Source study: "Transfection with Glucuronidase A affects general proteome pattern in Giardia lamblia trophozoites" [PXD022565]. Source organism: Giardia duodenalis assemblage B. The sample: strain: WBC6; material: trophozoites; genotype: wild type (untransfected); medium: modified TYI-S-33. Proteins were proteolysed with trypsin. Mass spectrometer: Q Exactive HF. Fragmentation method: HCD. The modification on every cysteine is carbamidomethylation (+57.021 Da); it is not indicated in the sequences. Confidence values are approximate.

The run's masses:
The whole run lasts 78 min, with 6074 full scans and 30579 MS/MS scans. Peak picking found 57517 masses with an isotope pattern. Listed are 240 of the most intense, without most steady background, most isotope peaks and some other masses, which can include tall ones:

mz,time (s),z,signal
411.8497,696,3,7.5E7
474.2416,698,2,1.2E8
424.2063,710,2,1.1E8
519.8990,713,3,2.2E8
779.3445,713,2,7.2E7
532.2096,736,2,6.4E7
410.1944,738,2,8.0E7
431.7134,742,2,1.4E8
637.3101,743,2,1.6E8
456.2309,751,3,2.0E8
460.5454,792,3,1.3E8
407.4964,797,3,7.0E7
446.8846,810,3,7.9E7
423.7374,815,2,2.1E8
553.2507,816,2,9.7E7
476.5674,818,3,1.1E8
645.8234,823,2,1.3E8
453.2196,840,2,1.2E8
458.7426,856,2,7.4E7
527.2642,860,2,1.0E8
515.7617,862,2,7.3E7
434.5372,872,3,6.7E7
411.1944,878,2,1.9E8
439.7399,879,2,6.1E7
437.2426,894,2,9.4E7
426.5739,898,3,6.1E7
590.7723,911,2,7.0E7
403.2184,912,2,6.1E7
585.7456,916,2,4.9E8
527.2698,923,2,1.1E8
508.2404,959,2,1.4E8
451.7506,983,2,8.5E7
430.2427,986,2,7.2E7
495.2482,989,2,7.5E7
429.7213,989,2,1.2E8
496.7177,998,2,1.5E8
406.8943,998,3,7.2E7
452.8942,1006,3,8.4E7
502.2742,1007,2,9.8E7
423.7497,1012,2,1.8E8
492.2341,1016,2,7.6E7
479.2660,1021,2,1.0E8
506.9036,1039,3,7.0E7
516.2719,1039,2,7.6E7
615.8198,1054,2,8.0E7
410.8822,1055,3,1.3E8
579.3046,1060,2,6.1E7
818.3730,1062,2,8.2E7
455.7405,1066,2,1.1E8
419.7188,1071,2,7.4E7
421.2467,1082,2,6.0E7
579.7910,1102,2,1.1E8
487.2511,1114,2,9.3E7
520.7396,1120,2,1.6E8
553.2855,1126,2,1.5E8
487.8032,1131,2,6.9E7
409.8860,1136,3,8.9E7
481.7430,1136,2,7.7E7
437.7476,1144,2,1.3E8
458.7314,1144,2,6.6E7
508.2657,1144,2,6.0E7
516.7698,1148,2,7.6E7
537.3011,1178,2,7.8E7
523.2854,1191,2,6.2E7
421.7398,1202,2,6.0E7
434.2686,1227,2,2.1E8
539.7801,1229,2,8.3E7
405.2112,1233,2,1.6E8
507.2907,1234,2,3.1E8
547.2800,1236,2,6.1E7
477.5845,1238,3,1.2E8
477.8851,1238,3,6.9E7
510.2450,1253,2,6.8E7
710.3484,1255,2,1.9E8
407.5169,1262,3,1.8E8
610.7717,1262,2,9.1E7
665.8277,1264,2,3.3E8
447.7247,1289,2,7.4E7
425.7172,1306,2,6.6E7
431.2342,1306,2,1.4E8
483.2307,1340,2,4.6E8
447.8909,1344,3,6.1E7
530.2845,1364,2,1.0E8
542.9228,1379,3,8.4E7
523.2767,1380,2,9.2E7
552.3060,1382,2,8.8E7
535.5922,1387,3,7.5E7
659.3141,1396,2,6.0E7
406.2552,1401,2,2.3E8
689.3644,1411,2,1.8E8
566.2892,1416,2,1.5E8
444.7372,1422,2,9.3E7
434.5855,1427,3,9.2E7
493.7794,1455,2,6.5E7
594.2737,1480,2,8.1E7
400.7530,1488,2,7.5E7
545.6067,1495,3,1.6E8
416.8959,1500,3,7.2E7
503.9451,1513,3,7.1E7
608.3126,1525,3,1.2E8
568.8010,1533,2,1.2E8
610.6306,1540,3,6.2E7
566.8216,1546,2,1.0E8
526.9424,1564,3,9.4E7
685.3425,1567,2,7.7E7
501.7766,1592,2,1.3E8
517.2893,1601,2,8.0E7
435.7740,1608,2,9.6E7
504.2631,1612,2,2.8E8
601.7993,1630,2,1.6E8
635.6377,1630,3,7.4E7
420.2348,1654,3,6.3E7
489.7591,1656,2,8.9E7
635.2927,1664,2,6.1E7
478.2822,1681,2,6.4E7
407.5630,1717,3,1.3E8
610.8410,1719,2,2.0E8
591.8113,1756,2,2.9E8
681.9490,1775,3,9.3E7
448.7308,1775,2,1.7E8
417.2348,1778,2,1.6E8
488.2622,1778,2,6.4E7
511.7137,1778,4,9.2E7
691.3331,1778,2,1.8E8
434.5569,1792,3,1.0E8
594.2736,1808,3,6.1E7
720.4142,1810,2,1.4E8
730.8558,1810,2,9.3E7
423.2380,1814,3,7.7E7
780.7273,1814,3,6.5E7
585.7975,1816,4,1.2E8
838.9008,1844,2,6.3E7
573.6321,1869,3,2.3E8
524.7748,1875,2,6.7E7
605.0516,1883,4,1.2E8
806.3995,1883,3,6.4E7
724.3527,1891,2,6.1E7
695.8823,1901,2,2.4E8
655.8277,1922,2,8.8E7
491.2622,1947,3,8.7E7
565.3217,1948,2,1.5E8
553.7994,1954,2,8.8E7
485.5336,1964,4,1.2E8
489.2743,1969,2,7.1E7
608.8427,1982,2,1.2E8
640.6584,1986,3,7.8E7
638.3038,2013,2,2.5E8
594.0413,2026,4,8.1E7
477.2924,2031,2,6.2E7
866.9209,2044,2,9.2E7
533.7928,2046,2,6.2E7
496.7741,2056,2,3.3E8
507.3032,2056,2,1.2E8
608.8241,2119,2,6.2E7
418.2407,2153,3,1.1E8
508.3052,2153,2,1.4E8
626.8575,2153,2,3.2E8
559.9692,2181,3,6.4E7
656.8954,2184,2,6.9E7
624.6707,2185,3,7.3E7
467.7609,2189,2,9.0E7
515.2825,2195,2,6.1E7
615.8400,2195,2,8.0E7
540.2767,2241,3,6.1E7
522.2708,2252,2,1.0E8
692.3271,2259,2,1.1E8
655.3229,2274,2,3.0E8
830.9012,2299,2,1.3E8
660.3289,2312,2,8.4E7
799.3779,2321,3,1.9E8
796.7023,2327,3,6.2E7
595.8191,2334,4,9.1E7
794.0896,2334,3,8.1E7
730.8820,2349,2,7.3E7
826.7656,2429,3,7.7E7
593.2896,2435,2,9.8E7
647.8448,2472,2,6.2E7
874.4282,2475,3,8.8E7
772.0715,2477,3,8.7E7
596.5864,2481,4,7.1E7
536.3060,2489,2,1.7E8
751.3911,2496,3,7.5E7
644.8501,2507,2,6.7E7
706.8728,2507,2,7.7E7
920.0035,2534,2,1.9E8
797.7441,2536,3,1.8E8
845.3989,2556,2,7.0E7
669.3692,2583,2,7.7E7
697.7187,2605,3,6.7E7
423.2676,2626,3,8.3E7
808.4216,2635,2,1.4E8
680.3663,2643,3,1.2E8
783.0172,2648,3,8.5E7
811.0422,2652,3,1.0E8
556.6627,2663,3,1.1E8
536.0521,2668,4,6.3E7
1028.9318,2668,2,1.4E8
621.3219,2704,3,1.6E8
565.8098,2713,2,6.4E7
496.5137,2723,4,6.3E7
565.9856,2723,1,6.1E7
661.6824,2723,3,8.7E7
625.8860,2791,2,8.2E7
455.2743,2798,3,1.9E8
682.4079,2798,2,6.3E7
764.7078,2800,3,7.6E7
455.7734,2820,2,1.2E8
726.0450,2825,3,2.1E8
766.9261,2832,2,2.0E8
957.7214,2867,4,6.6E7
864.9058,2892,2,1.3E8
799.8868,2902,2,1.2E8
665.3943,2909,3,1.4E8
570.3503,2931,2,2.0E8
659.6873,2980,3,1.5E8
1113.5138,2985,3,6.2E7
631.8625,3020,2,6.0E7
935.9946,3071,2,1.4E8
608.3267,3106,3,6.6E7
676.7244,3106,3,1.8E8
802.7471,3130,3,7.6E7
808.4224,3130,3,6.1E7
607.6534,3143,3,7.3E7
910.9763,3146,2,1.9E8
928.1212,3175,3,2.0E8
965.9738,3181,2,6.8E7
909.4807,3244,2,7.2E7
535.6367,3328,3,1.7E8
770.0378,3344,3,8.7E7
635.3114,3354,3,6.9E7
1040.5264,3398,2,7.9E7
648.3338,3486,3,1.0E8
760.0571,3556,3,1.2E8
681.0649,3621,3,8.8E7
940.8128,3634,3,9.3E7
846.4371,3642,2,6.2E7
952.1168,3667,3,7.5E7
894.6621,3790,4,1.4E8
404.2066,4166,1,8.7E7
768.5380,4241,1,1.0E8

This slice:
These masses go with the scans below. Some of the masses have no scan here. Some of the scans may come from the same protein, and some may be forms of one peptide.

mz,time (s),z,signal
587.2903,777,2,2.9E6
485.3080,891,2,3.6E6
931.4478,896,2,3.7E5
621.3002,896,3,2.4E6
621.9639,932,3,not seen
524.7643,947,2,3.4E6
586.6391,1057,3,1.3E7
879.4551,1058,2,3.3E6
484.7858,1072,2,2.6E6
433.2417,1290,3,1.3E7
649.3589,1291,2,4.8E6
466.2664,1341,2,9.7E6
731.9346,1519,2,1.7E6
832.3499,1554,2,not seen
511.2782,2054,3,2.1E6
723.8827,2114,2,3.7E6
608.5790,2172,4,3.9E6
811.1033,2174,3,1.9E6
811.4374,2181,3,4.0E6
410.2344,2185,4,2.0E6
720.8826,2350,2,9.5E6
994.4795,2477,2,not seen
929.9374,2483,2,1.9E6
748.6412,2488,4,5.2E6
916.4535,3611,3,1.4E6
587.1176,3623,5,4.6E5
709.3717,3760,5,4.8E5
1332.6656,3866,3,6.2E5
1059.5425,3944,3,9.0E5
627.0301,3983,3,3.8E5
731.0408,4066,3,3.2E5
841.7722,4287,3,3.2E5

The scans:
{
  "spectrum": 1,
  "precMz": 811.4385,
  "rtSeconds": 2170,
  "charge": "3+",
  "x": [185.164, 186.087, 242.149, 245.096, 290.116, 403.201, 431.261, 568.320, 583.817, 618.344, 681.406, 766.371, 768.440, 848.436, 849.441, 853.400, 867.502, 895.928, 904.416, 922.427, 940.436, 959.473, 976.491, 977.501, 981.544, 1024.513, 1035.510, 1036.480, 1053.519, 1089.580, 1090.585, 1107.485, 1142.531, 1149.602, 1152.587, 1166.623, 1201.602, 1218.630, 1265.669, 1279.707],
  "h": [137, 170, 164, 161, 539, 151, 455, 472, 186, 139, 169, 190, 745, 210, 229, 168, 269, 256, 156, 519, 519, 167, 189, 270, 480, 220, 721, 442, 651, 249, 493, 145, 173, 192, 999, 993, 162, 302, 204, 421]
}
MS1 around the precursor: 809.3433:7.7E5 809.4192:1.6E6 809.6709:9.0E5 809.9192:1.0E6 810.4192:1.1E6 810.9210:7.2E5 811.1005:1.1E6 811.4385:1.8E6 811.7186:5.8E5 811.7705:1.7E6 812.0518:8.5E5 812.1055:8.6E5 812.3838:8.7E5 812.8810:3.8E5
Peptide call: LASLHDESSIVIGQNVSLHGQVK selected as M+1
Probability: 99%
Not ruled out: none in contention
Ion assignments: 186.09 (internal GQ) | 431.26 (y4) | 568.32 (y5) | 583.82 (y11++) | 681.41 (y6) | 766.37 (b7) | 768.44 (y7) | 853.40 (b8) | 867.50 (y8) | 922.43 (b9-H2O) | 940.44 (b9) | 981.54 (y9) | 1035.51 (b10-H2O) | 1053.52 (b10) | 1149.60 (y11-NH3) | 1152.59 (b11) | 1166.62 (y11) | 1265.67 (b12) | 1279.71 (y12)

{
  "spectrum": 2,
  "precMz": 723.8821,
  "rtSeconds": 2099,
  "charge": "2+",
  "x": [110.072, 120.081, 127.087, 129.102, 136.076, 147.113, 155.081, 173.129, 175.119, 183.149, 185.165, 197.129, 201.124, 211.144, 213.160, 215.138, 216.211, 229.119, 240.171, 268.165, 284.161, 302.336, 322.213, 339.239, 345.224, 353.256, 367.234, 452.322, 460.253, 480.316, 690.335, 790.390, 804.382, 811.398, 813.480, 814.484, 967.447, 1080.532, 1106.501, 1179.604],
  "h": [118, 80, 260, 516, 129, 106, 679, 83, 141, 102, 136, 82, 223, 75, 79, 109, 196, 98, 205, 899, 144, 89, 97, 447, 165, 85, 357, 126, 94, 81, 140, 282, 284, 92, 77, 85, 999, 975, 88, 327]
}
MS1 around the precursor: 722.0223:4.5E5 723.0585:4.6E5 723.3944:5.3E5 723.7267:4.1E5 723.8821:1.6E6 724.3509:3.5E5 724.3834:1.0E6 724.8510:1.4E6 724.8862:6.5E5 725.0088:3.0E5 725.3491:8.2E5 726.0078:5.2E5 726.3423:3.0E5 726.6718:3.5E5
Peptide call: GPLVIYNTEDVAR
Probability: 99%
Not ruled out: none in contention
Ion assignments: 127.09 (a2) | 136.08 (immonium Y) | 155.08 (b2) | 175.12 (y1) | 183.15 (internal PL-CO) | 185.17 (internal LV-CO) | 211.14 (internal PL) | 213.16 (internal LV) | 240.17 (a3) | 268.17 (b3) | 339.24 (a4) | 345.22 (y3) | 367.23 (b4) | 452.32 (a5) | 460.25 (y4) | 480.32 (b5) | 690.34 (y6) | 804.38 (y7) | 967.45 (y8) | 1080.53 (y9) | 1179.60 (y10)

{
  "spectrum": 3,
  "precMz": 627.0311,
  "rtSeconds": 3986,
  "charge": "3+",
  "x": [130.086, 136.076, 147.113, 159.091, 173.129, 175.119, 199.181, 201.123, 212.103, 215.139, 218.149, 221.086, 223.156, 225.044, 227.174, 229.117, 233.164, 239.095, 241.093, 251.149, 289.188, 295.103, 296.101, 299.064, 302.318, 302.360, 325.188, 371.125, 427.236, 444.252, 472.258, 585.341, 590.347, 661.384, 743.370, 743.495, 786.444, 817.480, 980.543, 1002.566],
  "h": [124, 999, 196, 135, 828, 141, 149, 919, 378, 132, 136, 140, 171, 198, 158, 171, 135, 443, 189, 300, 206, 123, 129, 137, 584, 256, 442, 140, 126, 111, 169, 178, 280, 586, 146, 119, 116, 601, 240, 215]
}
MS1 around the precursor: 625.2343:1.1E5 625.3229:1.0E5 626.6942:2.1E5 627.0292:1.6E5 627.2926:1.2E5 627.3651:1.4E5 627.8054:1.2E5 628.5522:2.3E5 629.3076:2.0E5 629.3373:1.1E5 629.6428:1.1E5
Peptide call: SLLPNLFLYGVASTIAAK selected as M+1
Probability: 85%
Not ruled out: SLLPN(deam)LFLYGVASTIAAK, probability 5%
A deamidated peptide is hard to tell from a heavier isotope of the unmodified one.
Ion assignments for the first candidate: 130.09 (y1-NH3) | 136.08 (immonium Y) | 147.11 (y1) | 173.13 (a2) | 199.18 (internal LL-CO) | 201.12 (b2) | 212.10 (internal PN) | 215.14 (internal TI) | 218.15 (y2) | 227.17 (internal LL) | 289.19 (y3) | 325.19 (internal LPN) | 472.26 (internal PNLF) | 585.34 (internal PNLFL) | 590.35 (y6) | 661.38 (y7) | 817.48 (y9) | 980.54 (y10)

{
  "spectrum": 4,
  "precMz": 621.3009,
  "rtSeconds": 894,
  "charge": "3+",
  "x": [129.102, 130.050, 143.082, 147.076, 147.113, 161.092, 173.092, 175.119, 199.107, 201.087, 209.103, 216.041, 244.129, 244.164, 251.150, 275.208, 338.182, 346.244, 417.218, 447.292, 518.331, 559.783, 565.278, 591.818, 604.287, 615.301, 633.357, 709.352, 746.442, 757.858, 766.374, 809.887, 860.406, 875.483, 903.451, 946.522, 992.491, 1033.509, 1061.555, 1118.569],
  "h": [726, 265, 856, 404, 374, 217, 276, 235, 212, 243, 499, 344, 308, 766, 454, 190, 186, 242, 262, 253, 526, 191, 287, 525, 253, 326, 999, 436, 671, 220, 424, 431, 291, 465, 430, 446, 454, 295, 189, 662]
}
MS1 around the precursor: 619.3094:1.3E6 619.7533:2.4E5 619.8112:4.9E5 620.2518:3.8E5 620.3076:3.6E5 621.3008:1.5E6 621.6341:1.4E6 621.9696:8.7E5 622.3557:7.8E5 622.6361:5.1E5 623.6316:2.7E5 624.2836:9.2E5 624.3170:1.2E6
Peptide call: AATSNGNQGDAEIDATAKK
Probability: 99%
Not ruled out: none in contention
Ion assignments: 129.10 (y1-H2O) | 143.08 (b2) | 147.11 (y1) | 173.09 (internal AT) | 201.09 (internal AE) | 244.13 (b3) | 275.21 (y2) | 346.24 (y3) | 447.29 (y4) | 518.33 (y5) | 559.78 (y11++) | 615.30 (precursor-H2O+++) | 633.36 (y6) | 709.35 (y14++) | 746.44 (y7) | 757.86 (y15-NH3++) | 766.37 (y15++) | 809.89 (y16++) | 860.41 (y17++) | 875.48 (y8) | 946.52 (y9) | 1061.56 (y10) | 1118.57 (y11)

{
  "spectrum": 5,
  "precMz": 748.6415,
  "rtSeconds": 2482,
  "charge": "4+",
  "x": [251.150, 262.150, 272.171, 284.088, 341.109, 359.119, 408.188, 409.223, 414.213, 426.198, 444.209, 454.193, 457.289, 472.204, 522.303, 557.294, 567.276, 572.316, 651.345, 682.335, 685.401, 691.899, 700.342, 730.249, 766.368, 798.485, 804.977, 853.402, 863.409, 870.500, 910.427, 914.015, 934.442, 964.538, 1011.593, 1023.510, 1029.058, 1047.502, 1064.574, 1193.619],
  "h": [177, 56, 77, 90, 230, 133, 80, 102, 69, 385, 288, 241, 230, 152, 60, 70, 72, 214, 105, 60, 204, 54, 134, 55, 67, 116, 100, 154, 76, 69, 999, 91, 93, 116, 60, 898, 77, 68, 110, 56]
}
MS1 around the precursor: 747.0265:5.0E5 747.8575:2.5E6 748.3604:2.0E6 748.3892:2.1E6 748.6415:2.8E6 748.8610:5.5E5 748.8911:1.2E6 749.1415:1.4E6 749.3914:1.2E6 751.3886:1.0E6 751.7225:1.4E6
Peptide call: LHYANTYAETSMILQDKNVLIDGKPR selected as M+1
Probability: 99%
Not ruled out: none in contention
Ion assignments: 251.15 (b2) | 272.17 (y2) | 414.21 (b3) | 457.29 (y4) | 572.32 (y5) | 682.34 (b6-H2O) | 685.40 (y6) | 691.90 (y12++) | 700.34 (b6) | 798.49 (y7) | 804.98 (y14++) | 863.41 (b7) | 870.50 (y15++) | 914.02 (y16++) | 934.44 (b8) | 964.54 (y17++) | 1011.59 (y9) | 1029.06 (y18++) | 1047.50 (b18++) | 1064.57 (y19++)

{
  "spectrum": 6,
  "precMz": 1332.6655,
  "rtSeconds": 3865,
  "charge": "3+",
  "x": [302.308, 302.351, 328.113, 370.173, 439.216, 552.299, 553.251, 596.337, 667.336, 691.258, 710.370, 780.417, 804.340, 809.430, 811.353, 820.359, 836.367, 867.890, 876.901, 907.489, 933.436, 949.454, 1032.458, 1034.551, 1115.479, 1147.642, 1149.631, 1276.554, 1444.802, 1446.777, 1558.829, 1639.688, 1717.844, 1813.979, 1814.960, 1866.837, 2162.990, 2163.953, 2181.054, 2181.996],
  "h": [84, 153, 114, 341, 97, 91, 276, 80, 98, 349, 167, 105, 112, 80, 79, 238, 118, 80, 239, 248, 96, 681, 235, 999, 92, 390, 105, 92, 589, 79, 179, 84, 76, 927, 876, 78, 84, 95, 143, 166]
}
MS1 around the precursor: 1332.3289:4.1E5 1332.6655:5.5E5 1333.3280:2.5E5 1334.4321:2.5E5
Peptide call: ACLHAPDALPDDFTDLLDTVPSANPSILPQVSALYEK selected as M+2
Probability: 90%
Not ruled out: none in contention
From: IFT complex B (QR46_0586, A0A132NZ85)
Ion assignments: 328.11 (internal PDD) | 370.17 (internal PSAN) | 439.22 (y3) | 552.30 (y4) | 553.25 (b5) | 596.34 (internal PQVSAL) | 691.26 (internal PDDFTD) | 710.37 (y6) | 809.43 (y7) | 811.35 (b15-H2O++) | 820.36 (b15++) | 836.37 (b8) | 867.89 (b16-H2O++) | 876.90 (b16++) | 907.49 (y17++) | 933.44 (b17++) | 949.45 (b9) | 1032.46 (b19-H2O++) | 1034.55 (y9) | 1147.64 (y10) | 1276.55 (b12) | 1444.80 (y13) | 1558.83 (y14) | 1639.69 (b15) | 1813.98 (y17) | 2162.99 (b20-H2O) | 2181.05 (b20)

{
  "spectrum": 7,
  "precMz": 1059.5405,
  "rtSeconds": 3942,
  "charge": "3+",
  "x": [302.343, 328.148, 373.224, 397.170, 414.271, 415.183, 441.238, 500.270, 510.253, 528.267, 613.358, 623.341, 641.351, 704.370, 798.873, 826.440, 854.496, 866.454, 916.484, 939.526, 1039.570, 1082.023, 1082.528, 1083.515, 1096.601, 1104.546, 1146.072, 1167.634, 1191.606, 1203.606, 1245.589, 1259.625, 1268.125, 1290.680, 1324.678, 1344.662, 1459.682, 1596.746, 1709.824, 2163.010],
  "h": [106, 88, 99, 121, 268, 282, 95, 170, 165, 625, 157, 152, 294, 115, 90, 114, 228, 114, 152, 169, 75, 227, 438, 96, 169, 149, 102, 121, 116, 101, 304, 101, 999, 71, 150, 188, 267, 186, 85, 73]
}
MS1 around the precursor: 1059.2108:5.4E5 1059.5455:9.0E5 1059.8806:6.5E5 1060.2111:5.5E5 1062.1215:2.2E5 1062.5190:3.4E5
Peptide call: SPTELIPFKPNELLHDVYSEYTQWIR selected as M+1
Probability: 90%
Not ruled out: none in contention
Ion assignments: 328.15 (internal PTE) | 373.22 (internal PFK) | 397.17 (b4-H2O) | 415.18 (b4) | 441.24 (internal PTEL) | 500.27 (a5) | 510.25 (b5-H2O) | 528.27 (b5) | 613.36 (a6) | 623.34 (b6-H2O) | 641.35 (b6) | 704.37 (internal PNELLH) | 798.87 (y12++) | 866.45 (y6) | 916.48 (b16++) | 1082.02 (y17++) | 1082.53 (y8) | 1146.07 (y18++) | 1245.59 (y9) | 1259.63 (y20-NH3++) | 1268.13 (y20++) | 1324.68 (y21++) | 1344.66 (y10) | 1459.68 (y11) | 1596.75 (y12) | 1709.82 (y13)

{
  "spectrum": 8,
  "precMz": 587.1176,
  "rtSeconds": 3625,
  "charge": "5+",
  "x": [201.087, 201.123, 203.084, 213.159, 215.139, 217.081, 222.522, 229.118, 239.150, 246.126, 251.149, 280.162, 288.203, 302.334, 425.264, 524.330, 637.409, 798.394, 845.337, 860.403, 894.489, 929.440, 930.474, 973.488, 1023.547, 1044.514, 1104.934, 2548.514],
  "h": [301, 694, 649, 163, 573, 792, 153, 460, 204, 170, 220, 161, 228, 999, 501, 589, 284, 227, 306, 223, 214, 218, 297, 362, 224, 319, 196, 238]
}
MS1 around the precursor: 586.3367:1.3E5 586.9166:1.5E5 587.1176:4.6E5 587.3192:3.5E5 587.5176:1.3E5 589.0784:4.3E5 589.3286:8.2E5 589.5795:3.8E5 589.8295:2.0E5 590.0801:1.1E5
Peptide call: ISELTAQKEASDAIIHSLEQELVHLR selected as M+1
Probability: 60%
Not ruled out: none in contention
Ion assignments: 201.12 (b2) | 288.20 (y2) | 425.26 (y3) | 524.33 (y4) | 637.41 (y5) | 1023.55 (y8)

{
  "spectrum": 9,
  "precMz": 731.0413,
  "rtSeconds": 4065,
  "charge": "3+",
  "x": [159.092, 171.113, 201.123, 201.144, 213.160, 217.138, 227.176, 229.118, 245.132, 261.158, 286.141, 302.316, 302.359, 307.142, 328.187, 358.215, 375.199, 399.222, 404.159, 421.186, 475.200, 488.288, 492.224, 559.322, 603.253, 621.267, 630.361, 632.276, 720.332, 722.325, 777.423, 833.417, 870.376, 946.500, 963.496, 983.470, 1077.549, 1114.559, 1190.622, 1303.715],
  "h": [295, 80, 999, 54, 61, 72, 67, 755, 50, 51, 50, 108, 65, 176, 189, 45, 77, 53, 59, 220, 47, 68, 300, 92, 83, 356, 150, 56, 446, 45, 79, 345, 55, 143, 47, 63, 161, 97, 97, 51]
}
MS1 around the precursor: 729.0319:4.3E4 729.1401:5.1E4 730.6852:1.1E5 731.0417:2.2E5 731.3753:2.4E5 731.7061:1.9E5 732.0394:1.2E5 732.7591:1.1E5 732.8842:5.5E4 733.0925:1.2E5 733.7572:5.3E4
Peptide call: DIVADDGTTLLMLLVEANCK
Probability: 99%
Not ruled out: none in contention
Ion assignments: 171.11 (internal VA) | 201.12 (a2) | 213.16 (internal IV) | 217.14 (internal LM-CO) | 227.18 (internal LL) | 229.12 (b2) | 245.13 (internal LM) | 286.14 (internal VAD) | 307.14 (y2) | 328.19 (b3) | 358.22 (internal LLM) | 399.22 (b4) | 404.16 (y3-NH3) | 421.19 (y3) | 475.20 (y4-NH3) | 492.22 (y4) | 603.25 (y5-H2O) | 621.27 (y5) | 720.33 (y6) | 833.42 (y7) | 870.38 (b9-H2O) | 946.50 (y8) | 983.47 (b10-H2O) | 1077.55 (y9) | 1114.56 (b11) | 1190.62 (y10) | 1303.72 (y11)

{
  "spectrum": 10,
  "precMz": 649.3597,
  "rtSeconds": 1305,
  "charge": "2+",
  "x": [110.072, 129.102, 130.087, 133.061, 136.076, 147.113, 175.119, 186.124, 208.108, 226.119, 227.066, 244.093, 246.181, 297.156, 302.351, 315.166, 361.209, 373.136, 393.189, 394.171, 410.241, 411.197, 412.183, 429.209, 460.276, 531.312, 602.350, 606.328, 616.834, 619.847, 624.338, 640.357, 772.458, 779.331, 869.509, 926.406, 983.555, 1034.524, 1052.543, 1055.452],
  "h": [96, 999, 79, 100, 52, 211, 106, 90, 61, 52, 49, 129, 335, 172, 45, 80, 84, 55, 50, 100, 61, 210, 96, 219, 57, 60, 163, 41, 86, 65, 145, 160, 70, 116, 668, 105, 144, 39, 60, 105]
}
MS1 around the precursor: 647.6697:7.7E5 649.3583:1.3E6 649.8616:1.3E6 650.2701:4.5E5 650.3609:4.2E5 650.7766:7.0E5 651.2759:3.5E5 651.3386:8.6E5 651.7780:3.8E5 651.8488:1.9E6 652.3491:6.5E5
Peptide call: EGKNPGIAAVDVK
Probability: 99%
Not ruled out: none in contention
Ion assignments: 129.10 (y1-H2O) | 130.09 (y1-NH3) | 147.11 (y1) | 186.12 (internal GK) | 246.18 (y2) | 297.16 (b3-H2O) | 315.17 (b3) | 361.21 (y3) | 410.24 (internal PGIAA) | 411.20 (b4-H2O) | 412.18 (b4-NH3) | 429.21 (b4) | 460.28 (y4) | 531.31 (y5) | 602.35 (y6) | 640.36 (precursor-H2O++) | 772.46 (y8) | 869.51 (y9) | 983.56 (y10) | 1034.52 (b11-H2O) | 1052.54 (b11)
Another precursor seems to contribute: DQEFSQEEMR (2+, m/z 649.77): 175.12 (y1) | 244.09 (b2) | 373.14 (b3) | 779.33 (y6) | 926.41 (y7) | 1055.45 (y8)

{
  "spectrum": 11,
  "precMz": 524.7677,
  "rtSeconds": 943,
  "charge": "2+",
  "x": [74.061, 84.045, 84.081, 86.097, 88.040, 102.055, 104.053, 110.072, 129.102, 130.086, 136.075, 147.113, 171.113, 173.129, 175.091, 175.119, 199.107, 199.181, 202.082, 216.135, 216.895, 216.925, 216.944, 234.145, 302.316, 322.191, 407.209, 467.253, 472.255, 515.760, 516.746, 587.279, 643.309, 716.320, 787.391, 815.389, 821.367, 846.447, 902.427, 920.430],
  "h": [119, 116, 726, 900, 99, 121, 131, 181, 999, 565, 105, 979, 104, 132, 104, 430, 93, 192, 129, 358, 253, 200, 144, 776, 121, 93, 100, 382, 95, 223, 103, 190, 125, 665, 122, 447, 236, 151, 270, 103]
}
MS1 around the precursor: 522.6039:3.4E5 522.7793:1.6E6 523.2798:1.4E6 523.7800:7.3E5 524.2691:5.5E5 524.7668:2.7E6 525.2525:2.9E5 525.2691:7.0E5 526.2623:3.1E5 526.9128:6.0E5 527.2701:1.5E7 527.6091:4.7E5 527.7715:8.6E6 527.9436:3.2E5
Peptide call: DSLRDEVSK
Probability: 99%
Not ruled out: none in contention
Ion assignments: 84.05 (immonium E-H2O) | 84.08 (immonium K-NH3) | 86.10 (immonium L/I) | 88.04 (a1) | 102.06 (immonium E) | 129.10 (y1-H2O) | 130.09 (y1-NH3) | 147.11 (y1) | 216.14 (y2-H2O) | 234.15 (y2) | 467.25 (y8++) | 472.26 (b4) | 515.76 (precursor-H2O++) | 587.28 (b5) | 716.32 (b6) | 787.39 (a7) | 815.39 (b7) | 902.43 (b8)

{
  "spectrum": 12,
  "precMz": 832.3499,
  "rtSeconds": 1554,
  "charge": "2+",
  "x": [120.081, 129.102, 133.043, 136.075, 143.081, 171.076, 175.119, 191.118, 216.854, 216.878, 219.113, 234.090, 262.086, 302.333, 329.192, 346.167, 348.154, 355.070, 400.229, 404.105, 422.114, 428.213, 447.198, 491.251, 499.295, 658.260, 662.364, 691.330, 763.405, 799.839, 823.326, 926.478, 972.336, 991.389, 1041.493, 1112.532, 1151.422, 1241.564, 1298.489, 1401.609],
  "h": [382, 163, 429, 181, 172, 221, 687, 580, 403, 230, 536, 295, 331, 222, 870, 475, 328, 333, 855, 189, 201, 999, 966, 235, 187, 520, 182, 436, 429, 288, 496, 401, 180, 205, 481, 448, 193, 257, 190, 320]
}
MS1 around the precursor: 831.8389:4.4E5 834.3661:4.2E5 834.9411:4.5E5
Peptide call: CTCEADYTYVAPGR selected as M+1
Probability: 90%
Not ruled out: none in contention
Ion assignments: 133.04 (a1) | 136.08 (immonium Y) | 175.12 (y1) | 234.09 (a2) | 262.09 (b2) | 329.19 (y3) | 400.23 (y4) | 404.11 (b3-H2O) | 422.11 (b3) | 499.30 (y5) | 662.36 (y6) | 763.41 (y7) | 823.33 (precursor-NH3++) | 926.48 (y8) | 1041.49 (y9) | 1112.53 (y10) | 1241.56 (y11) | 1401.61 (y12)

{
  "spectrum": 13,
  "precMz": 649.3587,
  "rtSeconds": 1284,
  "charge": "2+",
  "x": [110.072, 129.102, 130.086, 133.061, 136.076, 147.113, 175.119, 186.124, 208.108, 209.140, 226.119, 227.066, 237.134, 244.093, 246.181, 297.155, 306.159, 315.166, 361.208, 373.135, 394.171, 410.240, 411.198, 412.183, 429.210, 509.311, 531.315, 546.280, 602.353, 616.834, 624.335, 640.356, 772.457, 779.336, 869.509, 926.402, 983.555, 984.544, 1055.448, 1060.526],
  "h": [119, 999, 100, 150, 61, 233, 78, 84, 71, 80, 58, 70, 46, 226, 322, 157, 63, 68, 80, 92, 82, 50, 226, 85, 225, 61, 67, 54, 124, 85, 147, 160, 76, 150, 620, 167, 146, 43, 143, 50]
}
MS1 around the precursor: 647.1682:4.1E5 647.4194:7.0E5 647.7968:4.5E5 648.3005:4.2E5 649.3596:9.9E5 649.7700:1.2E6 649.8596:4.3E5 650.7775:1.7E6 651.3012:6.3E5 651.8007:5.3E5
The same precursor as scan 10 and at about the same time. Shared peaks include scan 10's y1, y2, y3, y5, y6, y8, y9 and y10.
Peptide call: EGKNPGIAAVDVK
Probability: 99%
Not ruled out: none in contention
Ion assignments: 129.10 (y1-H2O) | 130.09 (y1-NH3) | 147.11 (y1) | 186.12 (internal GK) | 246.18 (y2) | 297.16 (b3-H2O) | 315.17 (b3) | 361.21 (y3) | 410.24 (internal PGIAA) | 411.20 (b4-H2O) | 412.18 (b4-NH3) | 429.21 (b4) | 509.31 (internal PGIAAV) | 531.32 (y5) | 602.35 (y6) | 640.36 (precursor-H2O++) | 772.46 (y8) | 869.51 (y9) | 983.56 (y10)
Another precursor seems to contribute: DQEFSQEEMR (2+, m/z 649.77): 175.12 (y1) | 244.09 (b2) | 306.16 (y2) | 373.14 (b3) | 779.34 (y6) | 926.40 (y7) | 1055.45 (y8)

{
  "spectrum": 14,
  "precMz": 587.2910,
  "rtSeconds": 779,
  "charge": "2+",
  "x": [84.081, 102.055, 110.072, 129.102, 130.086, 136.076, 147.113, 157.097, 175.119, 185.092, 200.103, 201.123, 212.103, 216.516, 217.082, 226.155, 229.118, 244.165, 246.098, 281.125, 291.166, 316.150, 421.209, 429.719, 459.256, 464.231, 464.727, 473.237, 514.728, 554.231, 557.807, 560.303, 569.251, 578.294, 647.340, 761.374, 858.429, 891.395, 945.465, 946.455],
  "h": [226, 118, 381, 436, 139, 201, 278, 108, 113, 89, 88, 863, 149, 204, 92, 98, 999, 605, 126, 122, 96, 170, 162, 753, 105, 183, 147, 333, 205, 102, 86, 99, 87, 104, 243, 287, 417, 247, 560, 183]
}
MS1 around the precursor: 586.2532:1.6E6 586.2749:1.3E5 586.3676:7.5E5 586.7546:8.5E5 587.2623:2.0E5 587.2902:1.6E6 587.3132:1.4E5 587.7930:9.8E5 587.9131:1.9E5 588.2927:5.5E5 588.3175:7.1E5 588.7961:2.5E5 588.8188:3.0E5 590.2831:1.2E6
Peptide call: VESPNSTSGAPK
Probability: 99%
Not ruled out: none in contention
Ion assignments: 84.08 (immonium K-NH3) | 102.06 (immonium E) | 129.10 (y1-H2O) | 130.09 (y1-NH3) | 147.11 (y1) | 157.10 (internal SP-CO) | 185.09 (internal SP) | 201.12 (a2) | 212.10 (internal PN) | 217.08 (internal ES) | 226.16 (y2-H2O) | 229.12 (b2) | 244.17 (y2) | 316.15 (b3) | 421.21 (y9-NH3++) | 429.72 (y9++) | 459.26 (y5) | 464.23 (y10-H2O++) | 464.73 (y10-NH3++) | 473.24 (y10++) | 560.30 (y6) | 647.34 (y7) | 761.37 (y8) | 858.43 (y9) | 945.47 (y10)

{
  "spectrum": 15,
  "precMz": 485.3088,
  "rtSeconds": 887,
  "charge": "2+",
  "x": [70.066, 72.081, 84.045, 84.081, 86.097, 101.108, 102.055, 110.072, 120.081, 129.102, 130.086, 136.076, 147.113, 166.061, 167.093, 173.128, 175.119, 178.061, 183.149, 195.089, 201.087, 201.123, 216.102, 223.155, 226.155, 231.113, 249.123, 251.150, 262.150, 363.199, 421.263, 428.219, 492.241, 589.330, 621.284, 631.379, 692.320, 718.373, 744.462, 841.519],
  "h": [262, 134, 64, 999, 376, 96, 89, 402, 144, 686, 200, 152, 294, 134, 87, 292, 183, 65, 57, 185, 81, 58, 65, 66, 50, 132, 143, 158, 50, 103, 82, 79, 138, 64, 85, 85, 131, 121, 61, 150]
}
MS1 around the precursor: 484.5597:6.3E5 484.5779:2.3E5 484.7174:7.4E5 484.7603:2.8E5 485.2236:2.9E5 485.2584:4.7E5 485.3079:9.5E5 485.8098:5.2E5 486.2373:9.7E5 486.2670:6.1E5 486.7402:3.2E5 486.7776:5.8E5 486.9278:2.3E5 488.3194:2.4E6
Peptide call: KPLVQSAVK
Probability: 99%
Not ruled out: none in contention
From: Proteasome subunit beta (QR46_2582, A0A132NTL9)
Ion assignments: 70.07 (immonium P) | 72.08 (immonium V) | 84.05 (immonium Q-NH3) | 84.08 (immonium K-NH3) | 86.10 (immonium L/I) | 101.11 (a1) | 129.10 (y1-H2O) | 130.09 (y1-NH3) | 147.11 (y1) | 226.16 (b2) | 421.26 (y8++) | 631.38 (y6) | 744.46 (y7) | 841.52 (y8)

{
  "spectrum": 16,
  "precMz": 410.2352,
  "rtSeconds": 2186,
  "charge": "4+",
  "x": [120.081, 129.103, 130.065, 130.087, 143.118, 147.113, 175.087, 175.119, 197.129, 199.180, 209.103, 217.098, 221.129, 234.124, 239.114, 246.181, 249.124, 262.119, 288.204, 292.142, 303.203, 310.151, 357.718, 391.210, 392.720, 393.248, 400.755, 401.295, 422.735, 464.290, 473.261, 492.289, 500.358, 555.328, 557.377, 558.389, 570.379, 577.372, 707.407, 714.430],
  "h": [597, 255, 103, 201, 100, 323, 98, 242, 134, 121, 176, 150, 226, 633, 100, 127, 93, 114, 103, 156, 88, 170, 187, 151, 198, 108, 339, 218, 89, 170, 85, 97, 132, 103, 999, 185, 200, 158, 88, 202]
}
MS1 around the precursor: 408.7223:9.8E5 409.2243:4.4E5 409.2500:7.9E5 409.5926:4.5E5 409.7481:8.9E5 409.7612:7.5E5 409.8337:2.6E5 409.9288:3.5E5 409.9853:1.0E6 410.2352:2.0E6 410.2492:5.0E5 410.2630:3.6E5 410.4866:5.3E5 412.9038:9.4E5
Peptide call: no confident match

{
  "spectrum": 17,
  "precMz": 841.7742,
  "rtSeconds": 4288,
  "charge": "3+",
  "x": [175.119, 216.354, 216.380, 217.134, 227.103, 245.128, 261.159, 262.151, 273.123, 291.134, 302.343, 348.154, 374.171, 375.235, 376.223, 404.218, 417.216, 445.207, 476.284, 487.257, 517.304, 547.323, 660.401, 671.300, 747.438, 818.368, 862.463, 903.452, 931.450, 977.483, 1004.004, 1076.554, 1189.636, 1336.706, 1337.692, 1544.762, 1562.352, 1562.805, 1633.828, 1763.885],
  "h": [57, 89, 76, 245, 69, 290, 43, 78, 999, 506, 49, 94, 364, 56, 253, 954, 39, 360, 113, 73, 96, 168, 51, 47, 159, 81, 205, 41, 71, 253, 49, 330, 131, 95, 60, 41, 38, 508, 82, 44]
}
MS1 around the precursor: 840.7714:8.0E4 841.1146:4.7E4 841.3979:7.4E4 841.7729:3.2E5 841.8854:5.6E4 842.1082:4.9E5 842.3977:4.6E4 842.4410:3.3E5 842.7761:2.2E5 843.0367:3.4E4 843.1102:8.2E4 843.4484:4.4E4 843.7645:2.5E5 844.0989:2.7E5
Peptide call: (ac)-TFLIPFEAPEFIVDDSIATISR
Probability: 99%
Not ruled out: none in contention
Ion assignments: 175.12 (y1) | 227.10 (internal PE) | 245.13 (y2-NH3) | 261.16 (internal FL) | 262.15 (y2) | 273.12 (b2-H2O) | 291.13 (b2) | 348.15 (internal FEA) | 374.17 (internal PFE) | 375.24 (y3) | 376.22 (a3) | 404.22 (b3) | 445.21 (internal PFEA) | 476.28 (y4) | 487.26 (internal IPFE) | 517.30 (b4) | 547.32 (y5) | 660.40 (y6) | 671.30 (internal PFEAPE) | 747.44 (y7) | 862.46 (y8) | 977.48 (y9) | 1004.00 (y18++) | 1076.55 (y10) | 1189.64 (y11) | 1336.71 (y12) | 1562.81 (y14) | 1633.83 (y15)

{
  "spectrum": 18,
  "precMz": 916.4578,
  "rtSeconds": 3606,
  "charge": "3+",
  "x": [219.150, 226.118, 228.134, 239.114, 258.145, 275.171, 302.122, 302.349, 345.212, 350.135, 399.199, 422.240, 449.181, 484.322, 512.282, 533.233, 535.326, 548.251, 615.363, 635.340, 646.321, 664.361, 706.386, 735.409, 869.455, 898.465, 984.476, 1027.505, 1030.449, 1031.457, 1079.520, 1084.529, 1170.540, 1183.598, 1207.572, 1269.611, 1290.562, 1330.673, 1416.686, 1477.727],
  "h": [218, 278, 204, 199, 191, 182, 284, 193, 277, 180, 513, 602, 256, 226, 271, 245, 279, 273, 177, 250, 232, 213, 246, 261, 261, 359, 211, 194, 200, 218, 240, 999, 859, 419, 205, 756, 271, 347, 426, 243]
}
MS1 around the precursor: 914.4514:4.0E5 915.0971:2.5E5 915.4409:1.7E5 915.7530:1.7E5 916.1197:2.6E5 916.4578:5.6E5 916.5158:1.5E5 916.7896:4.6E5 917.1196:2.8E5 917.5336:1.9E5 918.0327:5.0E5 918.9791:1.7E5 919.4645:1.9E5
Peptide call: HTPSLVAYDGEVFFVGEYAEIFQK selected as M+1
Probability: 99%
Not ruled out: none in contention
Ion assignments: 239.11 (b2) | 258.15 (y2-NH3) | 275.17 (y2) | 350.14 (internal AYD) | 422.24 (y3) | 535.33 (y4) | 635.34 (b6) | 664.36 (y5) | 706.39 (b7) | 735.41 (y6) | 869.46 (b8) | 898.47 (y7) | 984.48 (b9) | 1027.51 (y8) | 1084.53 (y9) | 1170.54 (b11) | 1183.60 (y10) | 1269.61 (b12) | 1330.67 (y11) | 1416.69 (b13) | 1477.73 (y12)

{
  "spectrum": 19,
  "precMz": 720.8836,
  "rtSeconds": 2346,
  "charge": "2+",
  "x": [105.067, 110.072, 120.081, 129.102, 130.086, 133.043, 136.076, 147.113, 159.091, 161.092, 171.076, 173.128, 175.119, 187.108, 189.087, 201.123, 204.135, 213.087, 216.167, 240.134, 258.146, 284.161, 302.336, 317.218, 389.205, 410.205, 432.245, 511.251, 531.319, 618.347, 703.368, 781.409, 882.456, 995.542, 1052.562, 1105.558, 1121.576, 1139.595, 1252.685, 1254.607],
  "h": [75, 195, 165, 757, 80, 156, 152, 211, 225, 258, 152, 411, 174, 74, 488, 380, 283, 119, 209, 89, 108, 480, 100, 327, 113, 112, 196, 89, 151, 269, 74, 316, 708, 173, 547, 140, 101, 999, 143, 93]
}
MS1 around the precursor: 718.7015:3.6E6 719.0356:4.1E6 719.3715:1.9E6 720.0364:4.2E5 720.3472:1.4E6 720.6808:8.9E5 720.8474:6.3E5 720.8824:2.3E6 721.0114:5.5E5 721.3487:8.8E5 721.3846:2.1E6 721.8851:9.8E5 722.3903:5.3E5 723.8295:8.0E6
Peptide call: TSISGLTYSVDGLK
Probability: 99%
Not ruled out: none in contention
Ion assignments: 129.10 (y1-H2O) | 130.09 (y1-NH3) | 136.08 (immonium Y) | 147.11 (y1) | 161.09 (a2) | 171.08 (b2-H2O) | 173.13 (internal SI-CO) | 187.11 (internal SV) | 189.09 (b2) | 201.12 (internal SI) | 240.13 (internal ISG-H2O) | 258.15 (internal ISG) | 284.16 (b3-H2O) | 317.22 (y3) | 389.21 (b4) | 432.25 (y4) | 531.32 (y5) | 618.35 (y6) | 781.41 (y7) | 882.46 (y8) | 995.54 (y9) | 1052.56 (y10) | 1121.58 (y11-H2O) | 1139.60 (y11) | 1252.69 (y12)

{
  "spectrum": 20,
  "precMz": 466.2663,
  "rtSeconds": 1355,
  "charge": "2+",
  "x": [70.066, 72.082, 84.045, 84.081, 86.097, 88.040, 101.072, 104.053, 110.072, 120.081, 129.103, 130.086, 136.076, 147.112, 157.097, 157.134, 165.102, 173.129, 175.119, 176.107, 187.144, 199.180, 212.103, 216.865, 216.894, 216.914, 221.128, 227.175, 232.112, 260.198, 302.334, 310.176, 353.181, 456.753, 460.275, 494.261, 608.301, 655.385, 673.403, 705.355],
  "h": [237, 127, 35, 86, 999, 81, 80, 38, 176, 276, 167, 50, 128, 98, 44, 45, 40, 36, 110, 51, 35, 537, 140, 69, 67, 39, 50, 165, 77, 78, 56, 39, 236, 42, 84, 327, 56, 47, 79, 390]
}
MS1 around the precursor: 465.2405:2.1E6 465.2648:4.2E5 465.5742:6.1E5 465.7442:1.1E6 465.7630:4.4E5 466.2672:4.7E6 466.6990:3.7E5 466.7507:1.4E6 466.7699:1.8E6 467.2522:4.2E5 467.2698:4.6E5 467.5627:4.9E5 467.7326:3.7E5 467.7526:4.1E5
Peptide call: ILPNPSYK
Probability: 99%
Not ruled out: none in contention
Ion assignments: 70.07 (immonium P) | 84.08 (immonium K-NH3) | 86.10 (immonium L/I) | 129.10 (y1-H2O) | 130.09 (y1-NH3) | 136.08 (immonium Y) | 147.11 (y1) | 199.18 (a2) | 212.10 (internal PN) | 227.18 (b2) | 310.18 (y2) | 353.18 (y6++) | 494.26 (y4) | 608.30 (y5) | 705.36 (y6)

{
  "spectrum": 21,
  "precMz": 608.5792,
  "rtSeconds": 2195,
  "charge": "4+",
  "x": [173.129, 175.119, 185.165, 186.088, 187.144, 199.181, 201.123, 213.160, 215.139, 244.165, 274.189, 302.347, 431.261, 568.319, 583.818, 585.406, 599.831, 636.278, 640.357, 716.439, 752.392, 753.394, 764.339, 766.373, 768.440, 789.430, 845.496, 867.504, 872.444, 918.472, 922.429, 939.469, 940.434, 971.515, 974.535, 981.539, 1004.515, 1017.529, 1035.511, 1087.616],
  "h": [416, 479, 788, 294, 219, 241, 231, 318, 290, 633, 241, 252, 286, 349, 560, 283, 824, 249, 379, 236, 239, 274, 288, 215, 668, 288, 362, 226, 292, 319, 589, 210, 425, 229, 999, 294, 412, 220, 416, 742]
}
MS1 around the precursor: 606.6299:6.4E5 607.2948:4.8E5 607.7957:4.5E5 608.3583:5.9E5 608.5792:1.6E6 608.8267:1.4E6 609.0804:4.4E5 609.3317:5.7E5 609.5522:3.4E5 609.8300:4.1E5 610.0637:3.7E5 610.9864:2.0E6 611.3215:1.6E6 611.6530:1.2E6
Peptide call: LASLHDESSIVIGQNVSLHGQVK
Probability: 90%
Not ruled out: none in contention
Ion assignments: 244.17 (a3) | 431.26 (y4) | 568.32 (y5) | 583.82 (y11++) | 640.36 (y12++) | 766.37 (b7) | 768.44 (y7) | 867.50 (y8) | 922.43 (b9-H2O) | 940.43 (b9) | 981.54 (y9) | 1035.51 (b10-H2O)

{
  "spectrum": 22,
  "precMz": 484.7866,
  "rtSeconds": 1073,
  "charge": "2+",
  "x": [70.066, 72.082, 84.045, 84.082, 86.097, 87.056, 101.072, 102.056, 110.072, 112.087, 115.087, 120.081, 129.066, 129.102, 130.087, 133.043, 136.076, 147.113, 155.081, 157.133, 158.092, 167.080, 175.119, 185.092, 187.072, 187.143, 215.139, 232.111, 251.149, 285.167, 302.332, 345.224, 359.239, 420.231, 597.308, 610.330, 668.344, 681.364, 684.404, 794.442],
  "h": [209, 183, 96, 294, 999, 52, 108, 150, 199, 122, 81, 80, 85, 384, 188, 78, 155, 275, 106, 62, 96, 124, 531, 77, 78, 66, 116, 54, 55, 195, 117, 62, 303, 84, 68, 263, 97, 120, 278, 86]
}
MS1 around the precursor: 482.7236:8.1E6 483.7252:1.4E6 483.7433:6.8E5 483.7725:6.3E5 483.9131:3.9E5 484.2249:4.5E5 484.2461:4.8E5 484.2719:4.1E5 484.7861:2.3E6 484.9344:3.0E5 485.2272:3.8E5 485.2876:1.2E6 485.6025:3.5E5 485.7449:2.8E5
Peptide call: AGRPIDAIR
Probability: 99%
Not ruled out: none in contention
Ion assignments: 70.07 (immonium P) | 86.10 (immonium L/I) | 101.07 (a2) | 112.09 (immonium R-NH3) | 129.07 (b2) | 158.09 (y1-NH3) | 175.12 (y1) | 187.07 (internal DA) | 285.17 (b3) | 359.24 (y3) | 610.33 (b6) | 681.36 (b7) | 684.40 (y6) | 794.44 (b8)

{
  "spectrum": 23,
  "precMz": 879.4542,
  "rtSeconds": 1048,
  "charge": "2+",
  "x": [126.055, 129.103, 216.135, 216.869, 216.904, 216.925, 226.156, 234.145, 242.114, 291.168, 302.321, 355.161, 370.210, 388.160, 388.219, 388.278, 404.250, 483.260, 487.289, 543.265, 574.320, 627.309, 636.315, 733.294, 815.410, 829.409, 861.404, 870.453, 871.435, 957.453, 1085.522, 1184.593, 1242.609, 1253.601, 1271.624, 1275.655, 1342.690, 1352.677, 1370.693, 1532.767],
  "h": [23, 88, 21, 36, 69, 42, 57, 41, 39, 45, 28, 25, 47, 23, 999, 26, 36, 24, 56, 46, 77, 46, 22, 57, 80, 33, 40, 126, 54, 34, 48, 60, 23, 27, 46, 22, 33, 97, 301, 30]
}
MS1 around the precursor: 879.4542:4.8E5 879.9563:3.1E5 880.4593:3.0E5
Peptide call: KPGAETSGTQQVSVPGSK
Probability: 99%
Not ruled out: none in contention
Ion assignments: 129.10 (y1-H2O) | 216.14 (y2-H2O) | 226.16 (b2) | 234.15 (y2) | 242.11 (internal PGS) | 291.17 (y3) | 355.16 (internal PGAE) | 370.21 (y4-H2O) | 388.22 (y4) | 483.26 (b5) | 487.29 (y5) | 543.27 (b11++) | 574.32 (y6) | 627.31 (b13-H2O++) | 636.32 (b13++) | 815.41 (y17++) | 829.41 (b9) | 870.45 (precursor-H2O++) | 1085.52 (b11) | 1184.59 (b12) | 1253.60 (b13-H2O) | 1271.62 (b13) | 1275.66 (y13) | 1342.69 (a14) | 1352.68 (b14-H2O) | 1370.69 (b14) | 1532.77 (y16)

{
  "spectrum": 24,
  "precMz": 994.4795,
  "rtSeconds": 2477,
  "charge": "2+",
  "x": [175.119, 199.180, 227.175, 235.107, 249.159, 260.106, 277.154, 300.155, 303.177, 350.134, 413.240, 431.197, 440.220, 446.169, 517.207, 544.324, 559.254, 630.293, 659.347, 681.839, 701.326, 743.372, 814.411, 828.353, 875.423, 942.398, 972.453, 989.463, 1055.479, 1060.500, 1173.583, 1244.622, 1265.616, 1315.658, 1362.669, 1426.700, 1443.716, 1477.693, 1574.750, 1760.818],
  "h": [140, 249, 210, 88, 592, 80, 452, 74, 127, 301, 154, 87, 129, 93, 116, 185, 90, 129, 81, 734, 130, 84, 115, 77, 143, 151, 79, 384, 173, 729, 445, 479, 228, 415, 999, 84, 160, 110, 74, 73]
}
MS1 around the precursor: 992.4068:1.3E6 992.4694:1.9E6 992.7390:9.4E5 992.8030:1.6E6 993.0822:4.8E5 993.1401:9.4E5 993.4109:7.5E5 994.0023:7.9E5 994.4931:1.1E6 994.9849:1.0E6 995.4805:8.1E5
Peptide call: YIYADPPILNTEQCYK
Probability: 99%
Not ruled out: none in contention
Ion assignments: 199.18 (internal IL-CO) | 227.18 (internal IL) | 235.11 (internal YA) | 249.16 (a2) | 277.15 (b2) | 350.13 (internal YAD) | 440.22 (b3) | 681.84 (y11++) | 828.35 (y6) | 942.40 (y7) | 1055.48 (y8) | 1244.62 (b11-NH3) | 1265.62 (y10) | 1362.67 (y11) | 1477.69 (y12)

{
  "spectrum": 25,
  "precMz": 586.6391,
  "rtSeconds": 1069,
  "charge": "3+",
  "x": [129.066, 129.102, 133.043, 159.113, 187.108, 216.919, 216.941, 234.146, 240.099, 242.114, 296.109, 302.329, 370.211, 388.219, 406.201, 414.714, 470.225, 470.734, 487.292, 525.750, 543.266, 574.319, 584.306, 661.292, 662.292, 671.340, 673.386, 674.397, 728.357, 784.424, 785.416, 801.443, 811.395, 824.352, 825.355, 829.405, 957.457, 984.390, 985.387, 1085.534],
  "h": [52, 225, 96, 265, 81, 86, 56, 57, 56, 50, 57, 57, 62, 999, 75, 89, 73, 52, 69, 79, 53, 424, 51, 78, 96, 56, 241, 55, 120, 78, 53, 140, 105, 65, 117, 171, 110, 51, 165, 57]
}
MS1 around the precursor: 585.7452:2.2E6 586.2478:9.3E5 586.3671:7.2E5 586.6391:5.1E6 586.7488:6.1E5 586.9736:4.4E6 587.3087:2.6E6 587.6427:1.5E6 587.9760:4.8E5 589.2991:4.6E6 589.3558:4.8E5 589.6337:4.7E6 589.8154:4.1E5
Same neutral mass as scan 23, in a different charge state and at about the same time. Recurring here: that scan's b9, b11, b11++, y2, y4, y5 and y6.
Peptide call: KPGAETSGTQQVSVPGSK
Probability: 99%
Not ruled out: none in contention
Ion assignments: 129.07 (internal GA) | 129.10 (y1-H2O) | 159.11 (internal VS-CO) | 187.11 (internal VS) | 234.15 (y2) | 242.11 (internal PGS) | 370.21 (y4-H2O) | 388.22 (y4) | 406.20 (b9-H2O++) | 470.23 (b10-H2O++) | 487.29 (y5) | 543.27 (b11++) | 574.32 (y6) | 584.31 (b6) | 671.34 (b7) | 673.39 (y7) | 728.36 (b8) | 784.42 (y8-NH3) | 801.44 (y8) | 811.40 (b9-H2O) | 829.41 (b9) | 957.46 (b10) | 1085.53 (b11)

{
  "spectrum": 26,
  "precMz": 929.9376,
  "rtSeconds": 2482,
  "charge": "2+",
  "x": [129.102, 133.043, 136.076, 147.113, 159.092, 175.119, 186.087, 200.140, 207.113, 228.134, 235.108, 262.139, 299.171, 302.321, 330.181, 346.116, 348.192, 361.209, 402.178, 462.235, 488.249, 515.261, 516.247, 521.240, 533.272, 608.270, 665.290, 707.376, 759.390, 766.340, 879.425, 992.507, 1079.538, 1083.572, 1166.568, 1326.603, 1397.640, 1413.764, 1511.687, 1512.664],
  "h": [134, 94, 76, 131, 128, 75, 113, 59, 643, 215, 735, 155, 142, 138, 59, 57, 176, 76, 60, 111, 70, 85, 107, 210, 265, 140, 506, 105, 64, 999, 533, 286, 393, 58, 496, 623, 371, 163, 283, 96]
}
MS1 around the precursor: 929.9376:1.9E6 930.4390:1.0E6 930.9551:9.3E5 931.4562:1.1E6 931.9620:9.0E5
Peptide call: SFLNACSSLITGSCVDK
Probability: 99%
Not ruled out: none in contention
Ion assignments: 129.10 (y1-H2O) | 133.04 (immonium C(cam)) | 147.11 (y1) | 186.09 (internal NA) | 200.14 (internal LN-CO) | 207.11 (a2) | 228.13 (internal LN) | 235.11 (b2) | 262.14 (y2) | 299.17 (internal LNA) | 330.18 (b3-H2O) | 346.12 (internal NAC) | 348.19 (b3) | 361.21 (y3) | 462.24 (b4) | 488.25 (y9-NH3++) | 515.26 (b5-H2O) | 516.25 (b5-NH3) | 521.24 (y4) | 533.27 (b5) | 608.27 (y5) | 665.29 (y6) | 766.34 (y7) | 879.43 (y8) | 992.51 (y9) | 1079.54 (y10) | 1166.57 (y11) | 1326.60 (y12) | 1397.64 (y13) | 1511.69 (y14)

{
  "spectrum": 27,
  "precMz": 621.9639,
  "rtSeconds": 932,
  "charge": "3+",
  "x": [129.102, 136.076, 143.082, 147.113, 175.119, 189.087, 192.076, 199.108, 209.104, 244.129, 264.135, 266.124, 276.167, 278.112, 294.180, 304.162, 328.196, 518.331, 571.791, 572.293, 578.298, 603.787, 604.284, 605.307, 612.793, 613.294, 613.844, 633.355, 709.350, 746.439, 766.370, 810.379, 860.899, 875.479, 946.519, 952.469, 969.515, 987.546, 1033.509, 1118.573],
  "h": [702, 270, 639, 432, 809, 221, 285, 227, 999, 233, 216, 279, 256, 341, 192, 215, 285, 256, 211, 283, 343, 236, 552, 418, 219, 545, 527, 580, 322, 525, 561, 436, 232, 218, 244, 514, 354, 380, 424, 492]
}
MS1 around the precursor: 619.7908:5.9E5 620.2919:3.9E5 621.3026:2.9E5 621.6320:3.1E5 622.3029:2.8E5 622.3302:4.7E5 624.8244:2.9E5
Peptide call: AATSN(deam)GNQGDAEIDATAKK selected as M+1
Probability: 90%
Not ruled out: none in contention
Ion assignments: 129.10 (y1-H2O) | 143.08 (b2) | 147.11 (y1) | 244.13 (b3) | 518.33 (y5) | 633.36 (y6) | 709.35 (y14++) | 746.44 (y7) | 810.38 (y16++) | 860.90 (y17++) | 875.48 (y8) | 946.52 (y9) | 1118.57 (y11)

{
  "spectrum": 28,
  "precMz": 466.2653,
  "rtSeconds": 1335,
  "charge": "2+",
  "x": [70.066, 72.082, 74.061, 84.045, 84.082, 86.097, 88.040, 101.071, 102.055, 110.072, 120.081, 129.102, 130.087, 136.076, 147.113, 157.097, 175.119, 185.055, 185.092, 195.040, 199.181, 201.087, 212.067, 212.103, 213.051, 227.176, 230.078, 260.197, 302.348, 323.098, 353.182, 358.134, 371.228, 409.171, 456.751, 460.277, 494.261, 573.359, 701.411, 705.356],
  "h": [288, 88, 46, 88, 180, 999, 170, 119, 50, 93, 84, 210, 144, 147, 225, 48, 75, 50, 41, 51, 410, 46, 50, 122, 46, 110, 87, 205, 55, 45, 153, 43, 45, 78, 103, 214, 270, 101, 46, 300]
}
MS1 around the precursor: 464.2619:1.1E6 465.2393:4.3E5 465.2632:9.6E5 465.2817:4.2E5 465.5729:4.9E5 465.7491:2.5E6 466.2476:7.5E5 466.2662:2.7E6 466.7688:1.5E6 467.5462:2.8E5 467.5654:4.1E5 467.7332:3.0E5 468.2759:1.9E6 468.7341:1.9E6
Same precursor as scan 20 and at about the same time. Shared peaks include scan 20's b2, y1, y4, y6 and y6++.
Peptide call: ILPNPSYK
Probability: 90%
Not ruled out: none in contention
Ion assignments: 70.07 (immonium P) | 84.08 (immonium K-NH3) | 86.10 (immonium L/I) | 129.10 (y1-H2O) | 130.09 (y1-NH3) | 136.08 (immonium Y) | 147.11 (y1) | 157.10 (internal PS-CO) | 185.09 (internal PS) | 199.18 (a2) | 212.10 (internal PN) | 227.18 (b2) | 353.18 (y6++) | 494.26 (y4) | 705.36 (y6)

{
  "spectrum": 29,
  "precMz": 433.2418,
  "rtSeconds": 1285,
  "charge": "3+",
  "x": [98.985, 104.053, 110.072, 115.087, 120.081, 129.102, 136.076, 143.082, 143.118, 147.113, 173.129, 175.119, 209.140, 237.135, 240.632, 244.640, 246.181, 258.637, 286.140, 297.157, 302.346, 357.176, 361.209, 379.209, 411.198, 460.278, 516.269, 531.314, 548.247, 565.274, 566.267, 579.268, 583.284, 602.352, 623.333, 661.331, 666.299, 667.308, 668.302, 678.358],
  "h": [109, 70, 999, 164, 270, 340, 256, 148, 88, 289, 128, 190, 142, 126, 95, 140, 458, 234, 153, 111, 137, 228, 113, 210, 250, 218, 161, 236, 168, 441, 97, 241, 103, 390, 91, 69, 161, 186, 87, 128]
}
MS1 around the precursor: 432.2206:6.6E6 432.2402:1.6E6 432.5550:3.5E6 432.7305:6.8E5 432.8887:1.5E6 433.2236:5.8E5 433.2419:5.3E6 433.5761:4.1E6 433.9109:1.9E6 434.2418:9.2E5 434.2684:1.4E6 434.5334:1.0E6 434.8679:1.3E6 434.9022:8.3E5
Same neutral mass as scan 13, at another charge and at about the same time. The peaks in common include that scan's y1, y2, y3, y5 and y6.
Peptide call: EGKNPGIAAVDVK
Probability: 99%
Not ruled out: none in contention
Ion assignments: 129.10 (y1-H2O) | 147.11 (y1) | 246.18 (y2) | 286.14 (internal AVD) | 297.16 (b3-H2O) | 357.18 (internal AAVD) | 361.21 (y3) | 411.20 (b4-H2O) | 460.28 (y4) | 531.31 (y5) | 565.27 (b6-H2O) | 583.28 (b6) | 602.35 (y6) | 678.36 (b7-H2O)
Another precursor seems to contribute: HVAAHLSPCFR (3+, m/z 432.22): 175.12 (y1) | 237.14 (b2) | 379.21 (b4) | 516.27 (b5) | 579.27 (y4) | 666.30 (y5)

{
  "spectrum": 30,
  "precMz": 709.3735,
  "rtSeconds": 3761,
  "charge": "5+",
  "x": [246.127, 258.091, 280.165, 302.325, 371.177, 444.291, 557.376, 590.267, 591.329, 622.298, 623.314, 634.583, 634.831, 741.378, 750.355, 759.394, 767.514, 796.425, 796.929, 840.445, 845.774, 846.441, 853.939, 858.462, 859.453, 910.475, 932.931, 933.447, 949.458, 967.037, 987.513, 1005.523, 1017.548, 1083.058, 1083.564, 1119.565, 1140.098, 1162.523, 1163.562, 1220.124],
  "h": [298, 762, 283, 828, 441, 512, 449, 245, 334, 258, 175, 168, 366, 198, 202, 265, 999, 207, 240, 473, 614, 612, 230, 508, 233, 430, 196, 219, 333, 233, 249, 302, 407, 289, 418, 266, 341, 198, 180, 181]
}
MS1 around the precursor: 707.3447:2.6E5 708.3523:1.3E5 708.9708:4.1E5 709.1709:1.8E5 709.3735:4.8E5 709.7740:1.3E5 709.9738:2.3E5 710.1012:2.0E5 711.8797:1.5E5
Peptide call: EALKSETVFPCIMTILDCFHHKDPLIIGVR selected as M+3
Probability: 90%
Not ruled out: none in contention
Ion assignments: 258.09 (internal PC) | 371.18 (internal PCI) | 444.29 (y4) | 557.38 (y5) | 741.38 (b7-H2O) | 759.39 (b7) | 767.51 (y7) | 796.43 (y13++) | 796.93 (y13++ isotope) | 840.45 (b8-H2O) | 845.77 (y21+++) | 853.94 (y14++) | 858.46 (b8) | 910.48 (y15++) | 967.04 (y16++) | 987.51 (b9-H2O) | 1005.52 (b9) | 1017.55 (y17++) | 1083.06 (y18++) | 1083.56 (y18++ isotope)

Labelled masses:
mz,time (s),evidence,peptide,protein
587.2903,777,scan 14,VESPNSTSGAPK,-
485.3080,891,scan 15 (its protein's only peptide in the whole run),KPLVQSAVK,Proteasome subunit beta (A0A132NTL9) (rests on one peptide)
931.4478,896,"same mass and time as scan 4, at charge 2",AATSNGNQGDAEIDATAKK,-
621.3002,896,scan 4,AATSNGNQGDAEIDATAKK,-
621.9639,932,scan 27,AATSN(deam)GNQGDAEIDATAKK selected as M+1,-
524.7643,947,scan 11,DSLRDEVSK,-
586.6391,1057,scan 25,KPGAETSGTQQVSVPGSK,-
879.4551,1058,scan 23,KPGAETSGTQQVSVPGSK,-
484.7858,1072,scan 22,AGRPIDAIR,-
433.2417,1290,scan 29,EGKNPGIAAVDVK,-
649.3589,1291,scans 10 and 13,EGKNPGIAAVDVK,-
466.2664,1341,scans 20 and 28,ILPNPSYK,-
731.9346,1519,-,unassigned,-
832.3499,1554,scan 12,CTCEADYTYVAPGR selected as M+1,-
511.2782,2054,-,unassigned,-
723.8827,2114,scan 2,GPLVIYNTEDVAR,-
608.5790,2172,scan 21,LASLHDESSIVIGQNVSLHGQVK,-
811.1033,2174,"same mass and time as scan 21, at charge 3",LASLHDESSIVIGQNVSLHGQVK,-
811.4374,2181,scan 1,LASLHDESSIVIGQNVSLHGQVK selected as M+1,-
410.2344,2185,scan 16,unassigned,-
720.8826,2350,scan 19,TSISGLTYSVDGLK,-
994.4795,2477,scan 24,YIYADPPILNTEQCYK,-
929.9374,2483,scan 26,SFLNACSSLITGSCVDK,-
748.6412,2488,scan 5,LHYANTYAETSMILQDKNVLIDGKPR selected as M+1,-
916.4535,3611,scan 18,HTPSLVAYDGEVFFVGEYAEIFQK selected as M+1,-
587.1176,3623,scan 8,ISELTAQKEASDAIIHSLEQELVHLR selected as M+1 (uncertain),-
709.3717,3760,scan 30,EALKSETVFPCIMTILDCFHHKDPLIIGVR selected as M+3,-
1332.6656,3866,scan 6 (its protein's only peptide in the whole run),ACLHAPDALPDDFTDLLDTVPSANPSILPQVSALYEK selected as M+2,IFT complex B (A0A132NZ85) (rests on one peptide)
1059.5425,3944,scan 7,SPTELIPFKPNELLHDVYSEYTQWIR selected as M+1,-
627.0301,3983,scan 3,SLLPNLFLYGVASTIAAK selected as M+1,-
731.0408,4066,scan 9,DIVADDGTTLLMLLVEANCK,-
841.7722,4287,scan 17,(ac)-TFLIPFEAPEFIVDDSIATISR,-